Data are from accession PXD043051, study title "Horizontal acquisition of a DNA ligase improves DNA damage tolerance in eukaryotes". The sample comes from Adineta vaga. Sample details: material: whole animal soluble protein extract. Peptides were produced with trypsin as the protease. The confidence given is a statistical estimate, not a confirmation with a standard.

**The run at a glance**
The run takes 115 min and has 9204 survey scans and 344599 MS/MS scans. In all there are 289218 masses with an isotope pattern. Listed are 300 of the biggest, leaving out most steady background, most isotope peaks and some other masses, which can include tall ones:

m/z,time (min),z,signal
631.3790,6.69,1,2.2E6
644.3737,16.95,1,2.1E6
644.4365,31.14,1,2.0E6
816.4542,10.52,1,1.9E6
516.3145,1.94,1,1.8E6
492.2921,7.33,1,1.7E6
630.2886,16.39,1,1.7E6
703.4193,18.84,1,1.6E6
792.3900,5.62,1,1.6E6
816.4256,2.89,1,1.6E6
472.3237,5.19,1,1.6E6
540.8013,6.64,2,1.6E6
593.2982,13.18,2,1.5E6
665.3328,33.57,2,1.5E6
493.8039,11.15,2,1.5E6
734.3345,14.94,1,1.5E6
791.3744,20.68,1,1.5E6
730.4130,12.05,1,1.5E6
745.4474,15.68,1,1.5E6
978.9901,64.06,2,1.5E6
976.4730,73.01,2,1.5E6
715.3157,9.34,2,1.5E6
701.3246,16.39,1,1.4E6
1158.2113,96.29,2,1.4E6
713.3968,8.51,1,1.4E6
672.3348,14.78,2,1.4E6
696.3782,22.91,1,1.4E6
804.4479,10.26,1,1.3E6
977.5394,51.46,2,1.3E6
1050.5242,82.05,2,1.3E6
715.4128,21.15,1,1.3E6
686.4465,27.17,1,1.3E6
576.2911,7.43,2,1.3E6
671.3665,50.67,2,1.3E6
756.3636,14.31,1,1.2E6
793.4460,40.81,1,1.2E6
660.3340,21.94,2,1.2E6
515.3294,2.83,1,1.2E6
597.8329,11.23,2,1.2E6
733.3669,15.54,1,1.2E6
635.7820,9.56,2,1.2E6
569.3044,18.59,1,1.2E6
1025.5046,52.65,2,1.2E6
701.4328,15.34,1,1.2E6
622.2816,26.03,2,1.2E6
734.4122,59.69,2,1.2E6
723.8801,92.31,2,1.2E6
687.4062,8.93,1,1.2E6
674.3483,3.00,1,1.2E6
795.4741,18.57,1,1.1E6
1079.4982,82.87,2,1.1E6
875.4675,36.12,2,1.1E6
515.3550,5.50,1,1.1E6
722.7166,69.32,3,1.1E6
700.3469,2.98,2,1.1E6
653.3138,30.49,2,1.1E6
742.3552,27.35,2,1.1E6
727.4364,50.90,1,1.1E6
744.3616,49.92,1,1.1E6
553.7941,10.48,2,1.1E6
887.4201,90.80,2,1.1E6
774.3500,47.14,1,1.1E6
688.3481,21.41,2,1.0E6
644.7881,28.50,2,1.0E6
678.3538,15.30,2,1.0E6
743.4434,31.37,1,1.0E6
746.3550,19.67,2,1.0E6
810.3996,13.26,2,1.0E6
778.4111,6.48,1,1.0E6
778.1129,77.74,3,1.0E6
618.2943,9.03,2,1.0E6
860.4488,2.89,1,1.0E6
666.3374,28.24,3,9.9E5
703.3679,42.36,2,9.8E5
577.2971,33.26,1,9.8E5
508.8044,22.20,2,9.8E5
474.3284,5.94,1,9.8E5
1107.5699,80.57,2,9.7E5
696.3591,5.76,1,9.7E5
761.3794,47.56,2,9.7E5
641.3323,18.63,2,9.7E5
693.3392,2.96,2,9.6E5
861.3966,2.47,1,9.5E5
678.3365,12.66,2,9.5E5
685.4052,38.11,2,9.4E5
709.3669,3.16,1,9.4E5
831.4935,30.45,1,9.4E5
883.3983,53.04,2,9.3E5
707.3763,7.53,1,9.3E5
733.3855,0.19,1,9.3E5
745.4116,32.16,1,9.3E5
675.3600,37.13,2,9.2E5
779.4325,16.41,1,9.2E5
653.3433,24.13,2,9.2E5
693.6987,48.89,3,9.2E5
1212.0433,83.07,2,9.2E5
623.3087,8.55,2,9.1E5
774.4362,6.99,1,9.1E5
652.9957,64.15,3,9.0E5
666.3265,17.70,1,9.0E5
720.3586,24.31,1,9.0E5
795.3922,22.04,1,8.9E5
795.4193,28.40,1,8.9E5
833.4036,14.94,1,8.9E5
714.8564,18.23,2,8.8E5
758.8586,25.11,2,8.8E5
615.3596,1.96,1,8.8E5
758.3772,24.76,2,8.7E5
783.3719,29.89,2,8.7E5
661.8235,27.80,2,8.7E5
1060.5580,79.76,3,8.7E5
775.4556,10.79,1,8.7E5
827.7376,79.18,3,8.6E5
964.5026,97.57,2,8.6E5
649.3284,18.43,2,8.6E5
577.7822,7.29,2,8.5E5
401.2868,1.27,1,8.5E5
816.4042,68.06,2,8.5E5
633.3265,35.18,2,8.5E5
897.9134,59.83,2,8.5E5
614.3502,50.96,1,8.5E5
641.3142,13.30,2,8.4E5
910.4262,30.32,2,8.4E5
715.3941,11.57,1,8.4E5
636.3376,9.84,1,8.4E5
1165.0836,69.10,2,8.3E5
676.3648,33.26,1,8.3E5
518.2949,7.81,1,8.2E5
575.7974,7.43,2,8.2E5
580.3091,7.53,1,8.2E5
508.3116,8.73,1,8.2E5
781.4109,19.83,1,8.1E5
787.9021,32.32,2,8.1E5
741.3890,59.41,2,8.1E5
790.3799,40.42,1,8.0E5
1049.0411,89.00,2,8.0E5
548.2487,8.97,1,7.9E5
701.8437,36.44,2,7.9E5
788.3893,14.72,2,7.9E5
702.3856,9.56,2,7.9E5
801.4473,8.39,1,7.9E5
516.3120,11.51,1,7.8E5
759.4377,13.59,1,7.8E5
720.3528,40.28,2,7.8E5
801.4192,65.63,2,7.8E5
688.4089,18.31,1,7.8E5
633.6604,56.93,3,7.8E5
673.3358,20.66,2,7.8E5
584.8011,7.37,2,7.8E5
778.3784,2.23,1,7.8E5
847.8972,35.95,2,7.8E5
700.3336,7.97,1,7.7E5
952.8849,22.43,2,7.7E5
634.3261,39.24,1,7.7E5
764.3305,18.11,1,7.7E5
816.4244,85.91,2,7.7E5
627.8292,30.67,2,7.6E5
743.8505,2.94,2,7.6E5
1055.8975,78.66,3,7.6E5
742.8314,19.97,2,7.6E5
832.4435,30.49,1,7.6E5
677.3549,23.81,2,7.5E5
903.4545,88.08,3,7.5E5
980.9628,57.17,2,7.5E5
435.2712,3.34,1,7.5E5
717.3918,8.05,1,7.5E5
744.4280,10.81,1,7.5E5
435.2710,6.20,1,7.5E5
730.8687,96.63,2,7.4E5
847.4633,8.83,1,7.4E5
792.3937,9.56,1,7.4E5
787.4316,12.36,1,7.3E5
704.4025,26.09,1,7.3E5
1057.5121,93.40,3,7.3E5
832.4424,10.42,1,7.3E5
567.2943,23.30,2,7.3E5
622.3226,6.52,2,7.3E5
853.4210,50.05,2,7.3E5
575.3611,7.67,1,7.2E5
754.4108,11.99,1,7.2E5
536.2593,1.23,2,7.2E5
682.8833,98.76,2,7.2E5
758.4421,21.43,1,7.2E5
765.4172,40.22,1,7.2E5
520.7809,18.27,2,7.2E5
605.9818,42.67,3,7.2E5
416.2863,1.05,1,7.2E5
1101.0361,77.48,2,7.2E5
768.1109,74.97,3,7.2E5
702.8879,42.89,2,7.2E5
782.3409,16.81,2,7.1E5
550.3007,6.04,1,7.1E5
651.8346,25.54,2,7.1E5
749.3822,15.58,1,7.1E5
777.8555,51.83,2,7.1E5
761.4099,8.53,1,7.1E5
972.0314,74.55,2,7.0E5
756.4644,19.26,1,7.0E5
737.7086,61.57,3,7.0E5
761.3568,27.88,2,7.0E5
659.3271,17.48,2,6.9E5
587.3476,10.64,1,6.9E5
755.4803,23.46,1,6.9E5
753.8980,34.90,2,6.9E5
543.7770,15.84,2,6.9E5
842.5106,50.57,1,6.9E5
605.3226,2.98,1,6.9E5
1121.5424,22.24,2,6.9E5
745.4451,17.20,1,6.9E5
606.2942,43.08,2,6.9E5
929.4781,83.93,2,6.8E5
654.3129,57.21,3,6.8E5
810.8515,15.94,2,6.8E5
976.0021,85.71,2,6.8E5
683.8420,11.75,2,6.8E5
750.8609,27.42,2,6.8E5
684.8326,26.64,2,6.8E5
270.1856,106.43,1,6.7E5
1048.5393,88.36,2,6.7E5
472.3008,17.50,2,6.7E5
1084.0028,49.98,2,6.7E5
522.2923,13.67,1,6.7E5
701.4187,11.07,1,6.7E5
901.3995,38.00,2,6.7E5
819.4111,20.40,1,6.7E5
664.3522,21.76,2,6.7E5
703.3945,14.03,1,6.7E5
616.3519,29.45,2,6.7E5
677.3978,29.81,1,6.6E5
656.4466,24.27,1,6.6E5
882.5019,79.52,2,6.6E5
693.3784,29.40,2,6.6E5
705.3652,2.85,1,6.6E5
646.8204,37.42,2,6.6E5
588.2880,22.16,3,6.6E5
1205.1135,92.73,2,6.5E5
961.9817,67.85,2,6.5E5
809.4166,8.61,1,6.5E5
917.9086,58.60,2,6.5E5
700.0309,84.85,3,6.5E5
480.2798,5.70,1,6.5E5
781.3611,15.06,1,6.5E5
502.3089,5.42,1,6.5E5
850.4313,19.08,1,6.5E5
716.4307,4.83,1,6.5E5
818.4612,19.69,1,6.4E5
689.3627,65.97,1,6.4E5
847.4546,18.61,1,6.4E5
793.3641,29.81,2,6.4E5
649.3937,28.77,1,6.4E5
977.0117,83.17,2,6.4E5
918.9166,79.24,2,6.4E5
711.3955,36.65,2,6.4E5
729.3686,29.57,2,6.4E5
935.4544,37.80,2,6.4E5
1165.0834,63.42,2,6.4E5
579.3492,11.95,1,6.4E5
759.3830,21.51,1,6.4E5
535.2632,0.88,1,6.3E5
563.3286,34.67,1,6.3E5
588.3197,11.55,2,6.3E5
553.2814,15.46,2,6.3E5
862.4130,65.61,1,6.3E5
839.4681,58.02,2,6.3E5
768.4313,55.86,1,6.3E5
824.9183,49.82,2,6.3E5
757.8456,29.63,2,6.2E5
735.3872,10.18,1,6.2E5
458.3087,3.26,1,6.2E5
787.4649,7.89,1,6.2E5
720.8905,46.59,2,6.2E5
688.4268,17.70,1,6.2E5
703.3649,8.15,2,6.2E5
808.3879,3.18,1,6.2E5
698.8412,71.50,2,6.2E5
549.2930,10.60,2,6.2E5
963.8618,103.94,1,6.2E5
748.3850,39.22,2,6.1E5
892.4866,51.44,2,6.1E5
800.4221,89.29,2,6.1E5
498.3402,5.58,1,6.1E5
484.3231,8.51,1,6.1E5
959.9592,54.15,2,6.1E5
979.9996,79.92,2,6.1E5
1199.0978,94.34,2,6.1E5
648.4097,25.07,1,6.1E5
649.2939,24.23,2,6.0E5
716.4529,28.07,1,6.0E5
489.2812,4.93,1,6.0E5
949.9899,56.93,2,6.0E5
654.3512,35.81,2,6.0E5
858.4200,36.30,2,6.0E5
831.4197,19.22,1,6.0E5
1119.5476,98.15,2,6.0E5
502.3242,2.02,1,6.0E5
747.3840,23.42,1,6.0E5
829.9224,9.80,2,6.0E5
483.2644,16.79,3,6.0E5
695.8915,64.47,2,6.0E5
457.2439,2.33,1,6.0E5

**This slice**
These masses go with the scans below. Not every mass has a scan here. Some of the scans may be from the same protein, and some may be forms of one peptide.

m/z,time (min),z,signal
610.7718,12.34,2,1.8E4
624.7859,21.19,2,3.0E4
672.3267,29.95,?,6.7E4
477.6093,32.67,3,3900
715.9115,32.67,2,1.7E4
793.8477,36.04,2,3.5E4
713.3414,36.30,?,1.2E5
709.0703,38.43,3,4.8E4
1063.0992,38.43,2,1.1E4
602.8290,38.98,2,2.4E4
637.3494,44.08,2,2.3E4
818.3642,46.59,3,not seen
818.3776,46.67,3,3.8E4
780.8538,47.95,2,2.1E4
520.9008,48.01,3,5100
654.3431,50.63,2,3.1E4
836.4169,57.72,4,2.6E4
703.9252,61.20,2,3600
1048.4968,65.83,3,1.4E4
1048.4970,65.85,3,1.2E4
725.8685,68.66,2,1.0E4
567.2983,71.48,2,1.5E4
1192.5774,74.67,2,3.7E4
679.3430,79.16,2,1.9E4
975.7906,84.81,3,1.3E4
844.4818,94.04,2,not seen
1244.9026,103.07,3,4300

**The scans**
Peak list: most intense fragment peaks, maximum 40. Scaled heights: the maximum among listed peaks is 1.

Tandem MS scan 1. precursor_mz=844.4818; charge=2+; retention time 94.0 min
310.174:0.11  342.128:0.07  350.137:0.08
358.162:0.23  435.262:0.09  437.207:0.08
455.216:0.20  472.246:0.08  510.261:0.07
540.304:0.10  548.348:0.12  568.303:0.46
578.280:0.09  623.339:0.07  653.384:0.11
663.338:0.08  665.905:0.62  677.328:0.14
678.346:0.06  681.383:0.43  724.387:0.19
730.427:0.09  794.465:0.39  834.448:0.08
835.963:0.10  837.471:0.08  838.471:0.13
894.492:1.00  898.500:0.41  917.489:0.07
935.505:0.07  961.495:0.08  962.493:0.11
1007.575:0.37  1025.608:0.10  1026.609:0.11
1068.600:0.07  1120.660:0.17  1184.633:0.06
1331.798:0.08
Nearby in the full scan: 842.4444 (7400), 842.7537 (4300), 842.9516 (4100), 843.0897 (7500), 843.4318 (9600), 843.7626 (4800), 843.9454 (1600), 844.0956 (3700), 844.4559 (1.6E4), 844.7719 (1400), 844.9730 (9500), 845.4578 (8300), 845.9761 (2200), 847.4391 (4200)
Top candidate: unknown

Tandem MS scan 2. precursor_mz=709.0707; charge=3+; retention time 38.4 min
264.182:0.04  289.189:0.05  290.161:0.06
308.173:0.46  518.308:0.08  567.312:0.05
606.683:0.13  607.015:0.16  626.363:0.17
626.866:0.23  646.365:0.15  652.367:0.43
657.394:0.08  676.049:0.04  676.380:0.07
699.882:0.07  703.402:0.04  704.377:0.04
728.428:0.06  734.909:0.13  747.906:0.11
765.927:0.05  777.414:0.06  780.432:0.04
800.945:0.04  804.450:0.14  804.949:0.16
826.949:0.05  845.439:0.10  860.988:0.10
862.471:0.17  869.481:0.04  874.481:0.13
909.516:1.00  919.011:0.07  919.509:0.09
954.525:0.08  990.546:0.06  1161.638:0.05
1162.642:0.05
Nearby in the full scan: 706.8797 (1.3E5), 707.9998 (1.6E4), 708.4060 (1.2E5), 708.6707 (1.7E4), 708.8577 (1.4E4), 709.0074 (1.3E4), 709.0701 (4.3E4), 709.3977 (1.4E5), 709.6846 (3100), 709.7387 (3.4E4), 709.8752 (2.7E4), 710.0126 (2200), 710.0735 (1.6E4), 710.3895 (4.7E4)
Top candidate: VAHPLLQDGRPNVAPSAIAAK (confidence 99%)
Peak annotations: 289.189 -> y3; 290.161 -> b3-H2O; 308.173 -> b3; 518.308 -> b5; 567.312 -> internal-PLLQD; 606.683 -> y18+++; 607.015 -> y18+++ isotope; 626.363 -> y13++; 626.866 -> y13++ isotope; 652.367 -> y19+++; 657.394 -> y7; 676.049 -> y20+++; 676.380 -> y20+++ isotope; 703.402 -> p-NH3+++; 728.428 -> y8; 734.909 -> b14++; 747.906 -> y15++; 804.450 -> y16++; 804.949 -> y16++ isotope; 826.949 -> b16++; 860.988 -> y17++; 862.471 -> b17++; 874.481 -> b8; 909.516 -> y18++; 919.011 -> b18++; 919.509 -> b18++ isotope; 954.525 -> b19++

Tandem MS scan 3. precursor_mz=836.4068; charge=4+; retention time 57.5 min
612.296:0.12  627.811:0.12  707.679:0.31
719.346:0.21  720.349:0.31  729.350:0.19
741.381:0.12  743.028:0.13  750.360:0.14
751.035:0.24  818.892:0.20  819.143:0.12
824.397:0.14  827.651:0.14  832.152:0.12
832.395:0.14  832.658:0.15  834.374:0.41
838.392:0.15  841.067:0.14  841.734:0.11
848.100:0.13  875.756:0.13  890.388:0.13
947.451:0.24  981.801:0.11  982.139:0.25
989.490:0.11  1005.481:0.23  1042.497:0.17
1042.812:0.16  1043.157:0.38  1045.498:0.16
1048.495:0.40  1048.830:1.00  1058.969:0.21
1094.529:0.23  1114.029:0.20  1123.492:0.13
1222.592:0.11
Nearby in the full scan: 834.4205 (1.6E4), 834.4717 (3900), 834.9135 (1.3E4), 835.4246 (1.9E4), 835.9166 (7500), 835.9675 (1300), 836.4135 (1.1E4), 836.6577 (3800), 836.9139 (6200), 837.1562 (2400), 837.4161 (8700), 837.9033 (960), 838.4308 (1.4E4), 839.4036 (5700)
Top candidate: none found

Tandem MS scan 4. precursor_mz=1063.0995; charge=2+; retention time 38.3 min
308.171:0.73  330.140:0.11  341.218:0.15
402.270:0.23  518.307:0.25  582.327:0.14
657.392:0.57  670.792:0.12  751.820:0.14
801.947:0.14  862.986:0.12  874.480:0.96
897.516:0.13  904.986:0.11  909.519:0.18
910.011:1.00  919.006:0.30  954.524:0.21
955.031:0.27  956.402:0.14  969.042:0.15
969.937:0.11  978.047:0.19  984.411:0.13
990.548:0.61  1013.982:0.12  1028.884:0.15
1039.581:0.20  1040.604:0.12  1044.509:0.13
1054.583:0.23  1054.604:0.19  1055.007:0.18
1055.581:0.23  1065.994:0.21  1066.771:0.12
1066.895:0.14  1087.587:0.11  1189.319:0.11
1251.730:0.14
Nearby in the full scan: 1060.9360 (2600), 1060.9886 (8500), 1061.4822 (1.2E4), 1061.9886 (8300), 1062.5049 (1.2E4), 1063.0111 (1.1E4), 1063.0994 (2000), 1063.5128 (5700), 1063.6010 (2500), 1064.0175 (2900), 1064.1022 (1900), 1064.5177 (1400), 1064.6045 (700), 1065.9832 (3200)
The same neutral mass as scan 2, at another charge and at about the same time. Recurring here: that scan's b3, b5, b8, b18++, b19++, y7 and y18++.
Top candidate: VAHPLLQDGRPNVAPSAIAAK (confidence 90%)
Peak annotations: 308.171 -> b3; 402.270 -> y4; 518.307 -> b5; 657.392 -> y7; 874.480 -> b8; 909.519 -> y18++; 919.006 -> b18++; 954.524 -> b19++; 955.031 -> b19++ isotope; 969.042 -> y19-H2O++; 978.047 -> y19++; 1054.583 -> p-NH3++

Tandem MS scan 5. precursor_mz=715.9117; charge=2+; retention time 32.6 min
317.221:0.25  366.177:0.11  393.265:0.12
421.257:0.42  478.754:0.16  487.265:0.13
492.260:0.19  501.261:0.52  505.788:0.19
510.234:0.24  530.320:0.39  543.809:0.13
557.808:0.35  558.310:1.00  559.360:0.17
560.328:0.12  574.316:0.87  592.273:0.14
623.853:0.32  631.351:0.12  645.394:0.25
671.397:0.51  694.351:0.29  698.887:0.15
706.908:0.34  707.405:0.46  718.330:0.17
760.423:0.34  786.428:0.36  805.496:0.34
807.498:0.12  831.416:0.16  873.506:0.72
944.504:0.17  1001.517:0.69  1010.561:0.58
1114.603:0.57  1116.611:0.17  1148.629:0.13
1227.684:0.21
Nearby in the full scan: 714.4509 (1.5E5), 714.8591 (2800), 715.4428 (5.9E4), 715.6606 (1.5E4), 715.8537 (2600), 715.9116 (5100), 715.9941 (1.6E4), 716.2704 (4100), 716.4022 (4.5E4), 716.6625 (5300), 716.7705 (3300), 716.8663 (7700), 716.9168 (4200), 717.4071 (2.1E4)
Top candidate: GRSRTISENILGK (confidence 90%)
Peak annotations: 317.221 -> y3; 492.260 -> b9-H2O++; 501.261 -> b9++; 530.320 -> a5; 557.808 -> b10++; 558.310 -> b5; 671.397 -> b6; 706.908 -> p-H2O++; 707.405 -> p-H2O++ isotope; 760.423 -> y7; 873.506 -> y8; 1001.517 -> b9; 1114.603 -> b10; 1227.684 -> b11

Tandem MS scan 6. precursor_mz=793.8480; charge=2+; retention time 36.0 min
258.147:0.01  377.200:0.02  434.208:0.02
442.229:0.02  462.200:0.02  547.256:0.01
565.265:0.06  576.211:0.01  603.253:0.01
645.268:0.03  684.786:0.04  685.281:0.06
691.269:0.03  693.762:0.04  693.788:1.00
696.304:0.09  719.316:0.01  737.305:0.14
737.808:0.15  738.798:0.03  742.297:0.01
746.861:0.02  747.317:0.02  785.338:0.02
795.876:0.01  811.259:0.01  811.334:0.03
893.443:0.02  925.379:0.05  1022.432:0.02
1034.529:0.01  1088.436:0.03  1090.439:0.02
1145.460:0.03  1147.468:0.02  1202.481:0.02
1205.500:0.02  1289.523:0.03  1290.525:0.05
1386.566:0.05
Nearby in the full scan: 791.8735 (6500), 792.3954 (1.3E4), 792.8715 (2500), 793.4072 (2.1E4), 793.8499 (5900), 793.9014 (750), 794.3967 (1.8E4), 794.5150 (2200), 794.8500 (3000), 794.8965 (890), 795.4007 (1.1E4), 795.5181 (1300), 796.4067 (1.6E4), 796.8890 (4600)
Top candidate: LSPSGGYNDMGMTEK (confidence 99%)
Peak annotations: 258.147 -> y2-H2O; 377.200 -> y3; 442.229 -> b5; 462.200 -> internal-PSGGY; 547.256 -> y5-H2O; 565.265 -> y5; 645.268 -> y12++; 684.786 -> y13-H2O++; 685.281 -> y13-NH3++; 693.788 -> y13++; 696.304 -> y6; 737.305 -> y14++; 737.808 -> y14++ isotope; 785.338 -> p-NH3++; 811.334 -> y7; 925.379 -> y8; 1022.432 -> b10; 1088.436 -> y9; 1145.460 -> y10; 1202.481 -> y11; 1289.523 -> y12; 1386.566 -> y13

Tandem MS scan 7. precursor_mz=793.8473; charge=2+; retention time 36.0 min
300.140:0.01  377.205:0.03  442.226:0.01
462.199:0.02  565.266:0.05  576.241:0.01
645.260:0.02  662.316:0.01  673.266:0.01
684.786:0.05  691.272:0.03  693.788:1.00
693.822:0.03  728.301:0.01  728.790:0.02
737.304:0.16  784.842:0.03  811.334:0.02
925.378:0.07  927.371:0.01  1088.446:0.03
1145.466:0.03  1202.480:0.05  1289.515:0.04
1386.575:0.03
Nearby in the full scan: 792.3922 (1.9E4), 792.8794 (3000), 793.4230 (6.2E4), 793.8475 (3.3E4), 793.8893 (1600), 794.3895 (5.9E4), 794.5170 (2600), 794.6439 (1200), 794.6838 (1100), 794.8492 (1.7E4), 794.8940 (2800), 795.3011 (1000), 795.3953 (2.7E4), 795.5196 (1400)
Same precursor as scan 6 and at about the same time. The peaks in common include scan 6's y9, y10, y11, y12, y12++, y13, y13++ and y14++.
Top candidate: LSPSGGYNDMGMTEK (confidence 99%)
Peak annotations: 377.205 -> y3; 442.226 -> b5; 462.199 -> internal-PSGGY; 565.266 -> y5; 576.241 -> internal-PSGGYN; 645.260 -> y12++; 662.316 -> b7; 684.786 -> y13-H2O++; 693.788 -> y13++; 728.301 -> y14-H2O++; 728.790 -> y14-NH3++; 737.304 -> y14++; 784.842 -> p-H2O++; 811.334 -> y7; 925.378 -> y8; 1088.446 -> y9; 1145.466 -> y10; 1202.480 -> y11; 1289.515 -> y12; 1386.575 -> y13

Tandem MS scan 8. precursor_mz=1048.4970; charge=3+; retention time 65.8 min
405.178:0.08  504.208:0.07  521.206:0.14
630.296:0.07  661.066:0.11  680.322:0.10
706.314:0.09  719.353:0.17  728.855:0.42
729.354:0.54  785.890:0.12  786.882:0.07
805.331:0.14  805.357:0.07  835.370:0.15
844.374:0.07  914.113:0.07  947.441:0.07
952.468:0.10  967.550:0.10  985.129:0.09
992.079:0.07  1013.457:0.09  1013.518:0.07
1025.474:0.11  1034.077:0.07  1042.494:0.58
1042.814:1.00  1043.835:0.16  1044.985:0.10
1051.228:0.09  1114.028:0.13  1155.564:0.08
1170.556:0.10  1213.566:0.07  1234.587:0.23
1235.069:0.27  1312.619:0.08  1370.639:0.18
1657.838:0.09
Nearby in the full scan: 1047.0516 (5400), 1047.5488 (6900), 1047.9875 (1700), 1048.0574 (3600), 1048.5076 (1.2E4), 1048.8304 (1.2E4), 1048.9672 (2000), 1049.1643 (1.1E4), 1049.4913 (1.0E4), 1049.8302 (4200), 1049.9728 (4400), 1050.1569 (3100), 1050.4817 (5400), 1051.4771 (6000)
Top candidate: not identified

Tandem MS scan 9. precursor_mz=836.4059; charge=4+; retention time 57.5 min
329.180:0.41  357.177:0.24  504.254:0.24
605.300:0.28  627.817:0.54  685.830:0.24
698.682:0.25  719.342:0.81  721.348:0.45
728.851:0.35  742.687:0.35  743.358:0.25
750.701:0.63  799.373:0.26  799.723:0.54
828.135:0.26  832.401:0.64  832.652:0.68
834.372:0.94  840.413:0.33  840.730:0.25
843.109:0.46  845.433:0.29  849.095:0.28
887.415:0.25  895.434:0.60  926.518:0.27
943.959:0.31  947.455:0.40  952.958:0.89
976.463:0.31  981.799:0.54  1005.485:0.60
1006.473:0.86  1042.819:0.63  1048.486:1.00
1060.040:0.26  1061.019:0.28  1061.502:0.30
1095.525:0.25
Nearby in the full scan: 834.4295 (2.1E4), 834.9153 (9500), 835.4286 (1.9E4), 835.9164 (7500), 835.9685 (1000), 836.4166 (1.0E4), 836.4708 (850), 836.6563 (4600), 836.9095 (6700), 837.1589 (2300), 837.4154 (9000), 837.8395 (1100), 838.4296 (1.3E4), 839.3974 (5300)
Top candidate: no peptide assigned

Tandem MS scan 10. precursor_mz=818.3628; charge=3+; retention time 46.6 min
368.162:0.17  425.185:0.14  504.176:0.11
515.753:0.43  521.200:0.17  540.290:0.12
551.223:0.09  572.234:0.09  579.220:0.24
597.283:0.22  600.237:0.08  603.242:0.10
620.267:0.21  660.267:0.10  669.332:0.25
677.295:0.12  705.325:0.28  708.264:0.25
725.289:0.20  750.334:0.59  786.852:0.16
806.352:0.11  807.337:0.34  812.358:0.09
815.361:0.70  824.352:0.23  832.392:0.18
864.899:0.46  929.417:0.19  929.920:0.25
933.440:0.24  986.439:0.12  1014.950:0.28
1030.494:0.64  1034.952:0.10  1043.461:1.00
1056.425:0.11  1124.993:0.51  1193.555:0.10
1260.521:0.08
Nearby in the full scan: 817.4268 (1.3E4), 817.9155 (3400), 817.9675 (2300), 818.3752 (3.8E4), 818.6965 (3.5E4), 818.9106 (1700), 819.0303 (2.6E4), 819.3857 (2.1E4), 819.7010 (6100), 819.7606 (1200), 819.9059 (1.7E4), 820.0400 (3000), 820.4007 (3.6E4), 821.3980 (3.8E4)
Top candidate: no reliable match

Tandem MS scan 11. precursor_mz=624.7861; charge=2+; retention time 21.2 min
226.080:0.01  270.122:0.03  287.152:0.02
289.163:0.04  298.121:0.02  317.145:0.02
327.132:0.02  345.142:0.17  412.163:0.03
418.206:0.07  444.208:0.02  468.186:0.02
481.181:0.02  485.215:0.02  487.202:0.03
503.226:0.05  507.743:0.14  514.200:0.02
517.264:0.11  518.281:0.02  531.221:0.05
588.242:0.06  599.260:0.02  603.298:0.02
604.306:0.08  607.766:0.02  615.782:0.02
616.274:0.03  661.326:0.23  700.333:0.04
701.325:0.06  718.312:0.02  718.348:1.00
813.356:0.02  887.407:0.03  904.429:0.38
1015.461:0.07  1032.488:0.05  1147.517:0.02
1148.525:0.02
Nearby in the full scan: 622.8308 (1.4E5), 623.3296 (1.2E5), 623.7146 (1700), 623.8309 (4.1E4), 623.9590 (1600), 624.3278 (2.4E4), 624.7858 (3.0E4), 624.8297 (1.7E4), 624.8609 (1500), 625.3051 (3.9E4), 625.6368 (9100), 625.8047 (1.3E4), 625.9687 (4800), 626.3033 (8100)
Top candidate: TDQWGGSVENR (confidence 99%)
Peak annotations: 289.163 -> y2; 317.145 -> a3; 327.132 -> b3-H2O; 345.142 -> b3; 418.206 -> y3; 444.208 -> y8-NH3++; 503.226 -> a4; 507.743 -> y9-H2O++; 531.221 -> b4; 588.242 -> b5; 604.306 -> y5; 615.782 -> p-H2O++; 616.274 -> p-NH3++; 661.326 -> y6; 700.333 -> y7-H2O; 701.325 -> y7-NH3; 718.348 -> y7; 813.356 -> b8-H2O; 887.407 -> y8-NH3; 904.429 -> y8; 1015.461 -> y9-NH3; 1032.488 -> y9; 1147.517 -> y10; 1148.525 -> y10 isotope

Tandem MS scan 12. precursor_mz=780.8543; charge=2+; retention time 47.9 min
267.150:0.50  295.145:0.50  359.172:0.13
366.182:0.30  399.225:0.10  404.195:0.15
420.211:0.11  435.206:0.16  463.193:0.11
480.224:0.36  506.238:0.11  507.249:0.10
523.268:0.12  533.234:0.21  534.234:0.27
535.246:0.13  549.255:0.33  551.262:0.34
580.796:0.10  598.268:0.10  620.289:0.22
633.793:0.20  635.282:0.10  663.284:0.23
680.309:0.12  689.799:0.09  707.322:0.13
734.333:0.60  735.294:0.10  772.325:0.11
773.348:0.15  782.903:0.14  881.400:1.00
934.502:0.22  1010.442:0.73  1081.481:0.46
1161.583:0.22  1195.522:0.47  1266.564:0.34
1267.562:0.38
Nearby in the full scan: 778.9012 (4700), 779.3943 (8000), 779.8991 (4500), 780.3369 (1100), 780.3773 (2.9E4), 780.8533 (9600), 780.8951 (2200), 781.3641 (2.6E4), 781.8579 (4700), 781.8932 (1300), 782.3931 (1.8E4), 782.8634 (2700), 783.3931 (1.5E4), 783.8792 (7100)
Top candidate: FFANAEFNAEDGTK (confidence 99%)
Peak annotations: 267.150 -> a2; 295.145 -> b2; 366.182 -> b3; 404.195 -> internal-FANA; 420.211 -> y4; 463.193 -> b4-NH3; 480.224 -> b4; 523.268 -> a5; 534.234 -> b5-NH3; 549.255 -> y5; 551.262 -> b5; 598.268 -> y11++; 620.289 -> y6; 633.793 -> y12++; 663.284 -> b6-NH3; 680.309 -> b6; 707.322 -> y13++; 734.333 -> y7; 881.400 -> y8; 1010.442 -> y9; 1081.481 -> y10; 1195.522 -> y11; 1266.564 -> y12; 1267.562 -> y12 isotope

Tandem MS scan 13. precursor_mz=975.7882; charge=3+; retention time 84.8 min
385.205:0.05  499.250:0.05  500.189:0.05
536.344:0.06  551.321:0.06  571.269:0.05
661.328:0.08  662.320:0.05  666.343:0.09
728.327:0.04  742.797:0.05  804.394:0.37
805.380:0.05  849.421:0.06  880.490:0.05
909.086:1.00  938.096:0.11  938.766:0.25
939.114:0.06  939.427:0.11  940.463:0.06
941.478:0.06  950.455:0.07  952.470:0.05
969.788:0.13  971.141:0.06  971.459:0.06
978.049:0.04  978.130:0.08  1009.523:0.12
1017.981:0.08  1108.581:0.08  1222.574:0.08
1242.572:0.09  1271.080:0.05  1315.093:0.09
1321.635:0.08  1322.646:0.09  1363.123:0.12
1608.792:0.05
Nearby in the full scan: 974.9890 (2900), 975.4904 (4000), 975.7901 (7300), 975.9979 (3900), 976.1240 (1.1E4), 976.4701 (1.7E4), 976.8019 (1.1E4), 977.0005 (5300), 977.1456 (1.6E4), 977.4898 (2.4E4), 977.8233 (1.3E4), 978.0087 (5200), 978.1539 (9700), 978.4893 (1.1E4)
Top candidate: LSPSGGYNDMGMTEKDTIETFDYLIK (confidence 90%)
Peak annotations: 385.205 -> b4; 499.250 -> b6; 536.344 -> y4; 662.320 -> b7; 909.086 -> y24+++; 938.096 -> y25+++; 952.470 -> y16++; 969.788 -> p-H2O+++; 1017.981 -> y17++; 1242.572 -> y21++; 1271.080 -> y22++; 1363.123 -> y24++

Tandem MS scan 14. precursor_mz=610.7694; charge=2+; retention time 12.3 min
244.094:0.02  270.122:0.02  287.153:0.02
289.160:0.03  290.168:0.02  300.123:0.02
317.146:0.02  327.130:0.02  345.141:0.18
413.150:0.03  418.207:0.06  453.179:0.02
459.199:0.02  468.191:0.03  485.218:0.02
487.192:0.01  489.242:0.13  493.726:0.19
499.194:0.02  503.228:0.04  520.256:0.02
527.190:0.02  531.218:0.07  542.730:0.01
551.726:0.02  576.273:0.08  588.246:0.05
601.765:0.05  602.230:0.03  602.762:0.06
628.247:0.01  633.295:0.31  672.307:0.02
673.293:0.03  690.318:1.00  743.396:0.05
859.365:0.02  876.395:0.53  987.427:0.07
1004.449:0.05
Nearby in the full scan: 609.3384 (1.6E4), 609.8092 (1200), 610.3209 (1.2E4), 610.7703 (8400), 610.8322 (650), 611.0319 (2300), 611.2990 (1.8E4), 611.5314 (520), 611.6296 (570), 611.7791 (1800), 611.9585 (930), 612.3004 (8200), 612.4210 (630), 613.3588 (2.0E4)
Top candidate: TDQWGGSAENR (confidence 99%)
Peak annotations: 244.094 -> internal-DQ; 289.160 -> y2; 317.146 -> y6++; 327.130 -> b3-H2O; 345.141 -> b3; 418.207 -> y3; 487.192 -> internal-DQWG; 489.242 -> y4; 493.726 -> y9-H2O++; 503.228 -> a4; 531.218 -> b4; 551.726 -> y10-NH3++; 576.273 -> y5; 588.246 -> b5; 601.765 -> p-H2O++; 633.295 -> y6; 672.307 -> y7-H2O; 673.293 -> y7-NH3; 690.318 -> y7; 859.365 -> y8-NH3; 876.395 -> y8; 987.427 -> y9-NH3; 1004.449 -> y9

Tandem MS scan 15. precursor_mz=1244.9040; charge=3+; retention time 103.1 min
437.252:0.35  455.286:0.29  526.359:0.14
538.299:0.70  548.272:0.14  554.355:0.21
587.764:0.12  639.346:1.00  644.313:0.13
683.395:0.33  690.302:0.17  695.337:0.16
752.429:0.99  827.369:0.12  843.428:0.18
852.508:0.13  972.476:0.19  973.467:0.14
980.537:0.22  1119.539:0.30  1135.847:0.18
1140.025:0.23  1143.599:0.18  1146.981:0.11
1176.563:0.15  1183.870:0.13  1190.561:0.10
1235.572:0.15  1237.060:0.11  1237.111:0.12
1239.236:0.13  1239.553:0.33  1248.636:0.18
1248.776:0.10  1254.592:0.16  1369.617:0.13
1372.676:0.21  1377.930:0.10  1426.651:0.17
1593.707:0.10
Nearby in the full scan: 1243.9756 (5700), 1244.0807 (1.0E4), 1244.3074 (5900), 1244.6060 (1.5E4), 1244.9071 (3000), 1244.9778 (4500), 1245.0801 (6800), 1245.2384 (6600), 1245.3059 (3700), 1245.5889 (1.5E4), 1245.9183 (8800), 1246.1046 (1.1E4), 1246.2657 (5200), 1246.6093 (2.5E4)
Top candidate: not identified

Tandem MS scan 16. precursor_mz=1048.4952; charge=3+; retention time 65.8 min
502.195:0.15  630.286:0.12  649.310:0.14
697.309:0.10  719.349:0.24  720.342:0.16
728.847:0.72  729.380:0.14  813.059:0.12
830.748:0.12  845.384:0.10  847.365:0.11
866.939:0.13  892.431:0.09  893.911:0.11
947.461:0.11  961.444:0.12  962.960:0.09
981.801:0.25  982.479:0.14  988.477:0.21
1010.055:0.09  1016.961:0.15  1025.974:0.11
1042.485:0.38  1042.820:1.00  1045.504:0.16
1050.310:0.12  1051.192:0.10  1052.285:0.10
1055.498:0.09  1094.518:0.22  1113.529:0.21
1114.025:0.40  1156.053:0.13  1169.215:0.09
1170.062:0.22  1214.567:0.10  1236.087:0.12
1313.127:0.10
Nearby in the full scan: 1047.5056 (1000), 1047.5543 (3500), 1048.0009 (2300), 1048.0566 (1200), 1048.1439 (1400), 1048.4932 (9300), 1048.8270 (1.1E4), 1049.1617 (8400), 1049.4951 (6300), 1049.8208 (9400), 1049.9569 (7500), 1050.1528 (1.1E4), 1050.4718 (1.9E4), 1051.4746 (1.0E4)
Top candidate: no reliable match

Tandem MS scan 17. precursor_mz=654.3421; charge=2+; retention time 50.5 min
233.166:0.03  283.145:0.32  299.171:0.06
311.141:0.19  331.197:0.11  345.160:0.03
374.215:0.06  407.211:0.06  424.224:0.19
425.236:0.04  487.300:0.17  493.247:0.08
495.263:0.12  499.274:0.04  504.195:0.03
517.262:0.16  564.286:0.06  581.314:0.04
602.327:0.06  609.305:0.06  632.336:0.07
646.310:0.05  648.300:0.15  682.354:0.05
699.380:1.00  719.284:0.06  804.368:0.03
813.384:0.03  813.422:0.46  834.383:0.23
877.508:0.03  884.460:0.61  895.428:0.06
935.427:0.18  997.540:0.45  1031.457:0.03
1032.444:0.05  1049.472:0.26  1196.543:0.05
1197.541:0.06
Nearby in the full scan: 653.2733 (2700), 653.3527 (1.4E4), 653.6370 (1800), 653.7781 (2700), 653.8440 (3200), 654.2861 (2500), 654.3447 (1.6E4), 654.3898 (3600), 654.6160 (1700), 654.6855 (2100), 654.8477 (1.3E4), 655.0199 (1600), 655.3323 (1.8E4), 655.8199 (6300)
Top candidate: FYIANPDLAQR (confidence 99%)
Peak annotations: 283.145 -> a2; 299.171 -> internal-IAN; 311.141 -> b2; 374.215 -> y3; 407.211 -> y7++; 424.224 -> b3; 487.300 -> y4; 495.263 -> b4; 499.274 -> y9++; 602.327 -> y5; 609.305 -> b5; 682.354 -> y6-NH3; 699.380 -> y6; 813.422 -> y7; 884.460 -> y8; 997.540 -> y9

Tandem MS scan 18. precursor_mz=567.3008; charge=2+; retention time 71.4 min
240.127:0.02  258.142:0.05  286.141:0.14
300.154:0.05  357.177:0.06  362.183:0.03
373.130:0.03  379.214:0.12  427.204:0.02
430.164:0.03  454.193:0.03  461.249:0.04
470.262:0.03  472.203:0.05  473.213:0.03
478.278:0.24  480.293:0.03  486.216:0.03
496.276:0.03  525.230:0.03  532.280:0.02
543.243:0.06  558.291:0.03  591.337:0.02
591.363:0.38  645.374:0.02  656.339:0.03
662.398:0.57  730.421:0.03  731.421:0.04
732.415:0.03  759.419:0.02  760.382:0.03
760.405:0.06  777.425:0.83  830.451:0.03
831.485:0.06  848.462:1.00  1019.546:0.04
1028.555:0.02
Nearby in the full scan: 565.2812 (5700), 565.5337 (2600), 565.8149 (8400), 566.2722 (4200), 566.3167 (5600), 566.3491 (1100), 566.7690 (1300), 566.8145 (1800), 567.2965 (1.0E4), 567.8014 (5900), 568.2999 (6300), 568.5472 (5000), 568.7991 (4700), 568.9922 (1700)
Top candidate: DGLADAIVFGR (confidence 99%)
Peak annotations: 258.142 -> a3; 286.141 -> b3; 300.154 -> internal-LAD; 357.177 -> b4; 362.183 -> y3-NH3; 379.214 -> y3; 454.193 -> b5-H2O; 461.249 -> y4-NH3; 472.203 -> b5; 478.278 -> y4; 525.230 -> b6-H2O; 543.243 -> b6; 558.291 -> p-H2O++; 591.363 -> y5; 645.374 -> y6-NH3; 662.398 -> y6; 759.419 -> y7-H2O; 760.405 -> y7-NH3; 777.425 -> y7; 830.451 -> y8-H2O; 848.462 -> y8

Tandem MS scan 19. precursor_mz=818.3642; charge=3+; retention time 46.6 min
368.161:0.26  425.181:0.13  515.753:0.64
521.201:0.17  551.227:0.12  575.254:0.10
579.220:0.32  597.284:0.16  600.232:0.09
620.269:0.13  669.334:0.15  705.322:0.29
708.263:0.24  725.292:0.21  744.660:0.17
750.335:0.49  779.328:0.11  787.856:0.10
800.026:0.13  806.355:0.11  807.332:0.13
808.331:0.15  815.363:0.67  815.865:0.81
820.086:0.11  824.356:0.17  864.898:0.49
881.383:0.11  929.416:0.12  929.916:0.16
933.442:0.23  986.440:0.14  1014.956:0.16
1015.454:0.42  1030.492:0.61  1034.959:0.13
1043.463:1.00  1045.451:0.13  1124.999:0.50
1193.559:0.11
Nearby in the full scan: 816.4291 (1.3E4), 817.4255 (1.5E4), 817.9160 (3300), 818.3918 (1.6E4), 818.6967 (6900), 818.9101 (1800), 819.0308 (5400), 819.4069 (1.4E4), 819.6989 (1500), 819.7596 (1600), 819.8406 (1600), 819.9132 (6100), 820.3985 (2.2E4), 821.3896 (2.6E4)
Top candidate: no confident match

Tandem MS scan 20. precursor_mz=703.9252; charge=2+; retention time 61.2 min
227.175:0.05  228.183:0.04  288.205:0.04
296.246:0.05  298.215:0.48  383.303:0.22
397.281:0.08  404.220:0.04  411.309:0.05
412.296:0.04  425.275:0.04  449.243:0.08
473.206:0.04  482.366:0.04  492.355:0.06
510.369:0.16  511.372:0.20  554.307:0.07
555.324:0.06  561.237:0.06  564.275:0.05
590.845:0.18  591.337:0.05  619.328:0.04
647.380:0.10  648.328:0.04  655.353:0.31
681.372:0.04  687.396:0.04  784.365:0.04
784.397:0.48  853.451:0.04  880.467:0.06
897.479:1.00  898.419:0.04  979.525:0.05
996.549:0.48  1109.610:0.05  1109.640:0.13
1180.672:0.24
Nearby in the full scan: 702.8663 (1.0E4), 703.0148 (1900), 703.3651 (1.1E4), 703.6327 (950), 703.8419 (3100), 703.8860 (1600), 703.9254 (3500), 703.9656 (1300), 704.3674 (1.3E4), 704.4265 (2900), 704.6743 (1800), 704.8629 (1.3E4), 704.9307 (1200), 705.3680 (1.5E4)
Top candidate: LLALVLETEHIR (confidence 99%)
Peak annotations: 227.175 -> b2; 288.205 -> y2; 298.215 -> b3; 397.281 -> internal-LALV; 449.243 -> y7++; 492.355 -> b5-H2O; 510.369 -> b5; 554.307 -> y4; 555.324 -> y9++; 590.845 -> y10++; 647.380 -> y11++; 655.353 -> y5; 784.397 -> y6; 880.467 -> y7-NH3; 897.479 -> y7; 979.525 -> y8-NH3; 996.549 -> y8; 1109.640 -> y9; 1180.672 -> y10

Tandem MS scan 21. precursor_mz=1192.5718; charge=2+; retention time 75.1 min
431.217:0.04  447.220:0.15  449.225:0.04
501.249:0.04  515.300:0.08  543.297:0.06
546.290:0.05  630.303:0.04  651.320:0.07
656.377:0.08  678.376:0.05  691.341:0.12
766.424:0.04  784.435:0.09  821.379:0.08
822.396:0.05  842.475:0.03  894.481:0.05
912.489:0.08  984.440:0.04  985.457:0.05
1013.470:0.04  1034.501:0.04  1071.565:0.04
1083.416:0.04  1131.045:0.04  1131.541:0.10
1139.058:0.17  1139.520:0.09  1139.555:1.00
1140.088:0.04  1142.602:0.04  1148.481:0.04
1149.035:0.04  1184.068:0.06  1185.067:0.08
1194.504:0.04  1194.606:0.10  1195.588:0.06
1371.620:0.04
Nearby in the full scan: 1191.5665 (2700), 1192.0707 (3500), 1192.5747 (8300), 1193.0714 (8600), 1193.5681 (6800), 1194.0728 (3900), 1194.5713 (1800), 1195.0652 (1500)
Top candidate: not identified

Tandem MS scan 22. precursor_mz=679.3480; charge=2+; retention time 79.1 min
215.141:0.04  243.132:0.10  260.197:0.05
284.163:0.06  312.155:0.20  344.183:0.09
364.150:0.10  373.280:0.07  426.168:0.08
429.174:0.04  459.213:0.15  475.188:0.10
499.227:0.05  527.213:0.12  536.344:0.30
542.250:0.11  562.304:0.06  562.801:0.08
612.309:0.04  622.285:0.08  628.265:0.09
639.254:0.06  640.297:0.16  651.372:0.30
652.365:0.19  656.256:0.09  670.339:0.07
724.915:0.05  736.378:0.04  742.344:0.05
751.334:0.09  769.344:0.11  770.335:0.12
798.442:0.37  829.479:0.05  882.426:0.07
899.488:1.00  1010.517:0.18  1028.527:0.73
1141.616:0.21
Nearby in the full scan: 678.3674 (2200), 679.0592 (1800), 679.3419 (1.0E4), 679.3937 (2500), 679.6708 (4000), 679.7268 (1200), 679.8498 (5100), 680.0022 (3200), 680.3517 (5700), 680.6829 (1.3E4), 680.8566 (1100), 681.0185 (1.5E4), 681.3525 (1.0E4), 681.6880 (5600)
Top candidate: DTIETFDYLIK (confidence 99%)
Peak annotations: 215.141 -> internal-TI; 243.132 -> internal-IE; 260.197 -> y2; 312.155 -> b3-H2O; 344.183 -> internal-TIE; 364.150 -> internal-TFD; 373.280 -> y3; 426.168 -> internal-FDY; 459.213 -> b4; 527.213 -> internal-TFDY; 536.344 -> y4; 542.250 -> b5-H2O; 562.304 -> y9-H2O++; 562.801 -> y9-NH3++; 651.372 -> y5; 670.339 -> p-H2O++; 798.442 -> y6; 899.488 -> y7; 1010.517 -> y8-H2O; 1028.527 -> y8; 1141.616 -> y9

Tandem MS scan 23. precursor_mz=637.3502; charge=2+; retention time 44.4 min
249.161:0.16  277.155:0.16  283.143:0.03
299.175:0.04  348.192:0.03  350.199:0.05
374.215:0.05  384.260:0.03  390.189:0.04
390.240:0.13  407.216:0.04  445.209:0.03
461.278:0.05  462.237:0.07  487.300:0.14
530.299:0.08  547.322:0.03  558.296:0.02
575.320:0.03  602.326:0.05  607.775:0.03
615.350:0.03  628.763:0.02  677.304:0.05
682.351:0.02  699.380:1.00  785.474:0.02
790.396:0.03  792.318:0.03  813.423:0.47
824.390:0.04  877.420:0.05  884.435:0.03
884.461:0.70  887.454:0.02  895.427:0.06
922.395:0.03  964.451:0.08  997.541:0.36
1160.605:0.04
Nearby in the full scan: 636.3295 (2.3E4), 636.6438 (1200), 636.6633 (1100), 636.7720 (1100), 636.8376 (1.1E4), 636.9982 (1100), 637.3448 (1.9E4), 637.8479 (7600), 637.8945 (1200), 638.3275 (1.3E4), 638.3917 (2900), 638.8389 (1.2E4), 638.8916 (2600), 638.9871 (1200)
Top candidate: LYIANPDLAQR (confidence 99%)
Peak annotations: 249.161 -> a2; 277.155 -> b2; 283.143 -> internal-ANP; 348.192 -> internal-YIA; 374.215 -> y3; 390.240 -> b3; 407.216 -> y7++; 461.278 -> b4; 462.237 -> internal-YIAN; 487.300 -> y4; 547.322 -> a5; 558.296 -> b5-NH3; 575.320 -> b5; 602.326 -> y5; 682.351 -> y6-NH3; 699.380 -> y6; 813.423 -> y7; 884.461 -> y8; 997.541 -> y9; 1160.605 -> y10

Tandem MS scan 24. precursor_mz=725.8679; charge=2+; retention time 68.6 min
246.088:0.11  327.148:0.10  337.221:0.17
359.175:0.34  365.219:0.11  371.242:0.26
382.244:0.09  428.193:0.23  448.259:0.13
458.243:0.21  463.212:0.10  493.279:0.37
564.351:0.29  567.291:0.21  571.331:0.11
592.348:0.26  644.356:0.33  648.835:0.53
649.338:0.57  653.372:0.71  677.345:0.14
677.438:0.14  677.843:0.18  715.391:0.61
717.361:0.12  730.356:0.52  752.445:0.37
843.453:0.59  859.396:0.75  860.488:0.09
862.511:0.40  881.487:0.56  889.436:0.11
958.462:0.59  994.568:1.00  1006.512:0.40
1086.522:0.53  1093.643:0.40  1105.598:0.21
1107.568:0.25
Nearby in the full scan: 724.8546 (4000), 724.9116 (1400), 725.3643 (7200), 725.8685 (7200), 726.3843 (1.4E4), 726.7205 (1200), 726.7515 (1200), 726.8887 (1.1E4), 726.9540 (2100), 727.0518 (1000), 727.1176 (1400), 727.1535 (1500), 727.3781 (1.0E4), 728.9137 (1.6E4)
Top candidate: PGPLQVEYYTQR (confidence 99%)
Peak annotations: 337.221 -> a4; 365.219 -> b4; 493.279 -> b5; 564.351 -> a6; 567.291 -> y4; 592.348 -> b6; 648.835 -> y10++; 649.338 -> y10++ isotope; 677.345 -> y11++; 677.843 -> y11++ isotope; 717.361 -> p-NH3++; 730.356 -> y5; 859.396 -> y6; 958.462 -> y7; 1086.522 -> y8

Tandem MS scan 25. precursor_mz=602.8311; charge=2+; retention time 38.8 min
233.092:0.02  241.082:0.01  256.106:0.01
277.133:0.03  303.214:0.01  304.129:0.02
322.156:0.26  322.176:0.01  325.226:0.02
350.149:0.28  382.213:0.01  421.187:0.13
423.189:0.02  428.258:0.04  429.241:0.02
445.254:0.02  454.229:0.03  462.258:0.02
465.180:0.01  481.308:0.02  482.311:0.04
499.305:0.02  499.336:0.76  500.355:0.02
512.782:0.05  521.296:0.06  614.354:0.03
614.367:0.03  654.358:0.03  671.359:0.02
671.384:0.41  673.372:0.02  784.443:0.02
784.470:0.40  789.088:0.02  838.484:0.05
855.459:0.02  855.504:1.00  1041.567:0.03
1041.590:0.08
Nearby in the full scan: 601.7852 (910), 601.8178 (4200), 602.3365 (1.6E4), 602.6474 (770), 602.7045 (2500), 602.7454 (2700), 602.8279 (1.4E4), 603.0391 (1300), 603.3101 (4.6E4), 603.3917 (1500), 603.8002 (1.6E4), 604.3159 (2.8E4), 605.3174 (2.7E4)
Top candidate: YWALGDPVKR (confidence 99%)
Peak annotations: 303.214 -> y2; 322.156 -> a2; 325.226 -> internal-PVK; 350.149 -> b2; 421.187 -> b3; 428.258 -> y8++; 482.311 -> y4-NH3; 499.336 -> y4; 512.782 -> y9-NH3++; 521.296 -> y9++; 614.367 -> y5; 654.358 -> y6-NH3; 671.384 -> y6; 784.470 -> y7; 838.484 -> y8-NH3; 855.504 -> y8; 1041.590 -> y9

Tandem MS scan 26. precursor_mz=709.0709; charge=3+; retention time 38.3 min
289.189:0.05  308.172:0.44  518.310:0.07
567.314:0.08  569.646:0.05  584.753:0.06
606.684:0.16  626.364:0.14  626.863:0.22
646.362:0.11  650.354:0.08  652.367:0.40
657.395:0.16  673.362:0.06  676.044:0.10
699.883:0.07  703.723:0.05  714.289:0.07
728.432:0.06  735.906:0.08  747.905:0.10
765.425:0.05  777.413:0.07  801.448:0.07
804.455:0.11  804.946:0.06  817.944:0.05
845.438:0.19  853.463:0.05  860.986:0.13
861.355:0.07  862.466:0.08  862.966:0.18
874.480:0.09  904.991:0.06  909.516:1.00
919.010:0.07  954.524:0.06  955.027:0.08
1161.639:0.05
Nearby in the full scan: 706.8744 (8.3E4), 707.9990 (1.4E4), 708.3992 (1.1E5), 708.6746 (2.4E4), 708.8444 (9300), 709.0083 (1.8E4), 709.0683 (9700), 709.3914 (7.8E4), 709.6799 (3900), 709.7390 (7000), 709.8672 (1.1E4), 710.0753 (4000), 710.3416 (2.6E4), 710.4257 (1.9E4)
The same precursor as scan 2 and at about the same time. The peaks in common include scan 2's y13++, y15++, y16++, y17++, y18++, y18+++, y19+++ and y20+++.
Top candidate: VAHPLLQDGRPNVAPSAIAAK (confidence 99%)
Peak annotations: 289.189 -> y3; 308.172 -> b3; 518.310 -> b5; 567.314 -> internal-PLLQD; 606.684 -> y18+++; 626.364 -> y13++; 626.863 -> y13++ isotope; 652.367 -> y19+++; 657.395 -> y7; 676.044 -> y20+++; 728.432 -> y8; 747.905 -> y15++; 804.455 -> y16++; 817.944 -> b16-H2O++; 853.463 -> b17-H2O++; 860.986 -> y17++; 862.466 -> b17++; 874.480 -> b8; 909.516 -> y18++; 919.010 -> b18++; 954.524 -> b19++; 955.027 -> b19++ isotope

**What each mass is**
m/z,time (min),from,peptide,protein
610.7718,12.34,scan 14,TDQWGGSAENR,NADH:flavin oxidoreductase/NADH oxidase N-terminal domain-containing protein (A0A813U3X2)
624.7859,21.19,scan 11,TDQWGGSVENR,a variant or close relative of NADH:flavin oxidoreductase/NADH oxidase N-terminal domain-containing protein (A0A813U3X2)
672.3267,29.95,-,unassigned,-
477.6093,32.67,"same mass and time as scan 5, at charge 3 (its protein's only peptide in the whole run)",GRSRTISENILGK,Uncharacterized protein (A0A815HQC7) (rests on one peptide)
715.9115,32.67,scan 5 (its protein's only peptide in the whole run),GRSRTISENILGK,Uncharacterized protein (A0A815HQC7) (rests on one peptide)
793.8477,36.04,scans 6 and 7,LSPSGGYNDMGMTEK,NADH:flavin oxidoreductase/NADH oxidase N-terminal domain-containing protein (A0A813U3X2)
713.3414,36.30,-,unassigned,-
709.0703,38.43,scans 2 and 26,VAHPLLQDGRPNVAPSAIAAK,NADH:flavin oxidoreductase/NADH oxidase N-terminal domain-containing protein (A0A813U3X2)
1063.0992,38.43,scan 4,VAHPLLQDGRPNVAPSAIAAK,NADH:flavin oxidoreductase/NADH oxidase N-terminal domain-containing protein (A0A813U3X2)
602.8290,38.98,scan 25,YWALGDPVKR,a variant or close relative of NADH:flavin oxidoreductase/NADH oxidase N-terminal domain-containing protein (A0A813U3X2)
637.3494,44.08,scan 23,LYIANPDLAQR,NADH:flavin oxidoreductase/NADH oxidase N-terminal domain-containing protein (A0A813U3X2)
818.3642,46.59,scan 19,unassigned,-
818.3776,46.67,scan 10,unassigned,-
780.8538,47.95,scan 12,FFANAEFNAEDGTK,NADH:flavin oxidoreductase/NADH oxidase N-terminal domain-containing protein (A0A813U3X2)
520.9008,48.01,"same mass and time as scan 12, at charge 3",FFANAEFNAEDGTK,NADH:flavin oxidoreductase/NADH oxidase N-terminal domain-containing protein (A0A813U3X2)
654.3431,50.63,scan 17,FYIANPDLAQR,a variant or close relative of NADH:flavin oxidoreductase/NADH oxidase N-terminal domain-containing protein (A0A813U3X2)
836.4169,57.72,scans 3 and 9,unassigned,-
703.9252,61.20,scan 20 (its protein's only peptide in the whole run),LLALVLETEHIR,Aminoacyl-transfer RNA synthetases class-II family profile domain-containing protein (A0A815PC43) (rests on one peptide)
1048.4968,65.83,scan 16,unassigned,-
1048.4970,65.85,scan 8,unassigned,-
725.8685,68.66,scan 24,PGPLQVEYYTQR,NADH:flavin oxidoreductase/NADH oxidase N-terminal domain-containing protein (A0A813U3X2)
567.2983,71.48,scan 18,DGLADAIVFGR,a variant or close relative of NADH:flavin oxidoreductase/NADH oxidase N-terminal domain-containing protein (A0A813U3X2)
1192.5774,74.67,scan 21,unassigned,-
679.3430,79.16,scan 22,DTIETFDYLIK,NADH:flavin oxidoreductase/NADH oxidase N-terminal domain-containing protein (A0A813U3X2)
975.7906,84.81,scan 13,LSPSGGYNDMGMTEKDTIETFDYLIK,NADH:flavin oxidoreductase/NADH oxidase N-terminal domain-containing protein (A0A813U3X2)
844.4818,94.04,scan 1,unassigned,-
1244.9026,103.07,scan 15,unassigned,-

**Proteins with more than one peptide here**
- Scans 2, 4, 6, 7, 11, 12, 13, 14, 17, 18, 22, 23, 24, 25 and 26: 12 peptides of NADH:flavin oxidoreductase/NADH oxidase N-terminal domain-containing protein (EDS130_LOCUS22504, A0A813U3X2, Adineta ricciae) or of its close relatives.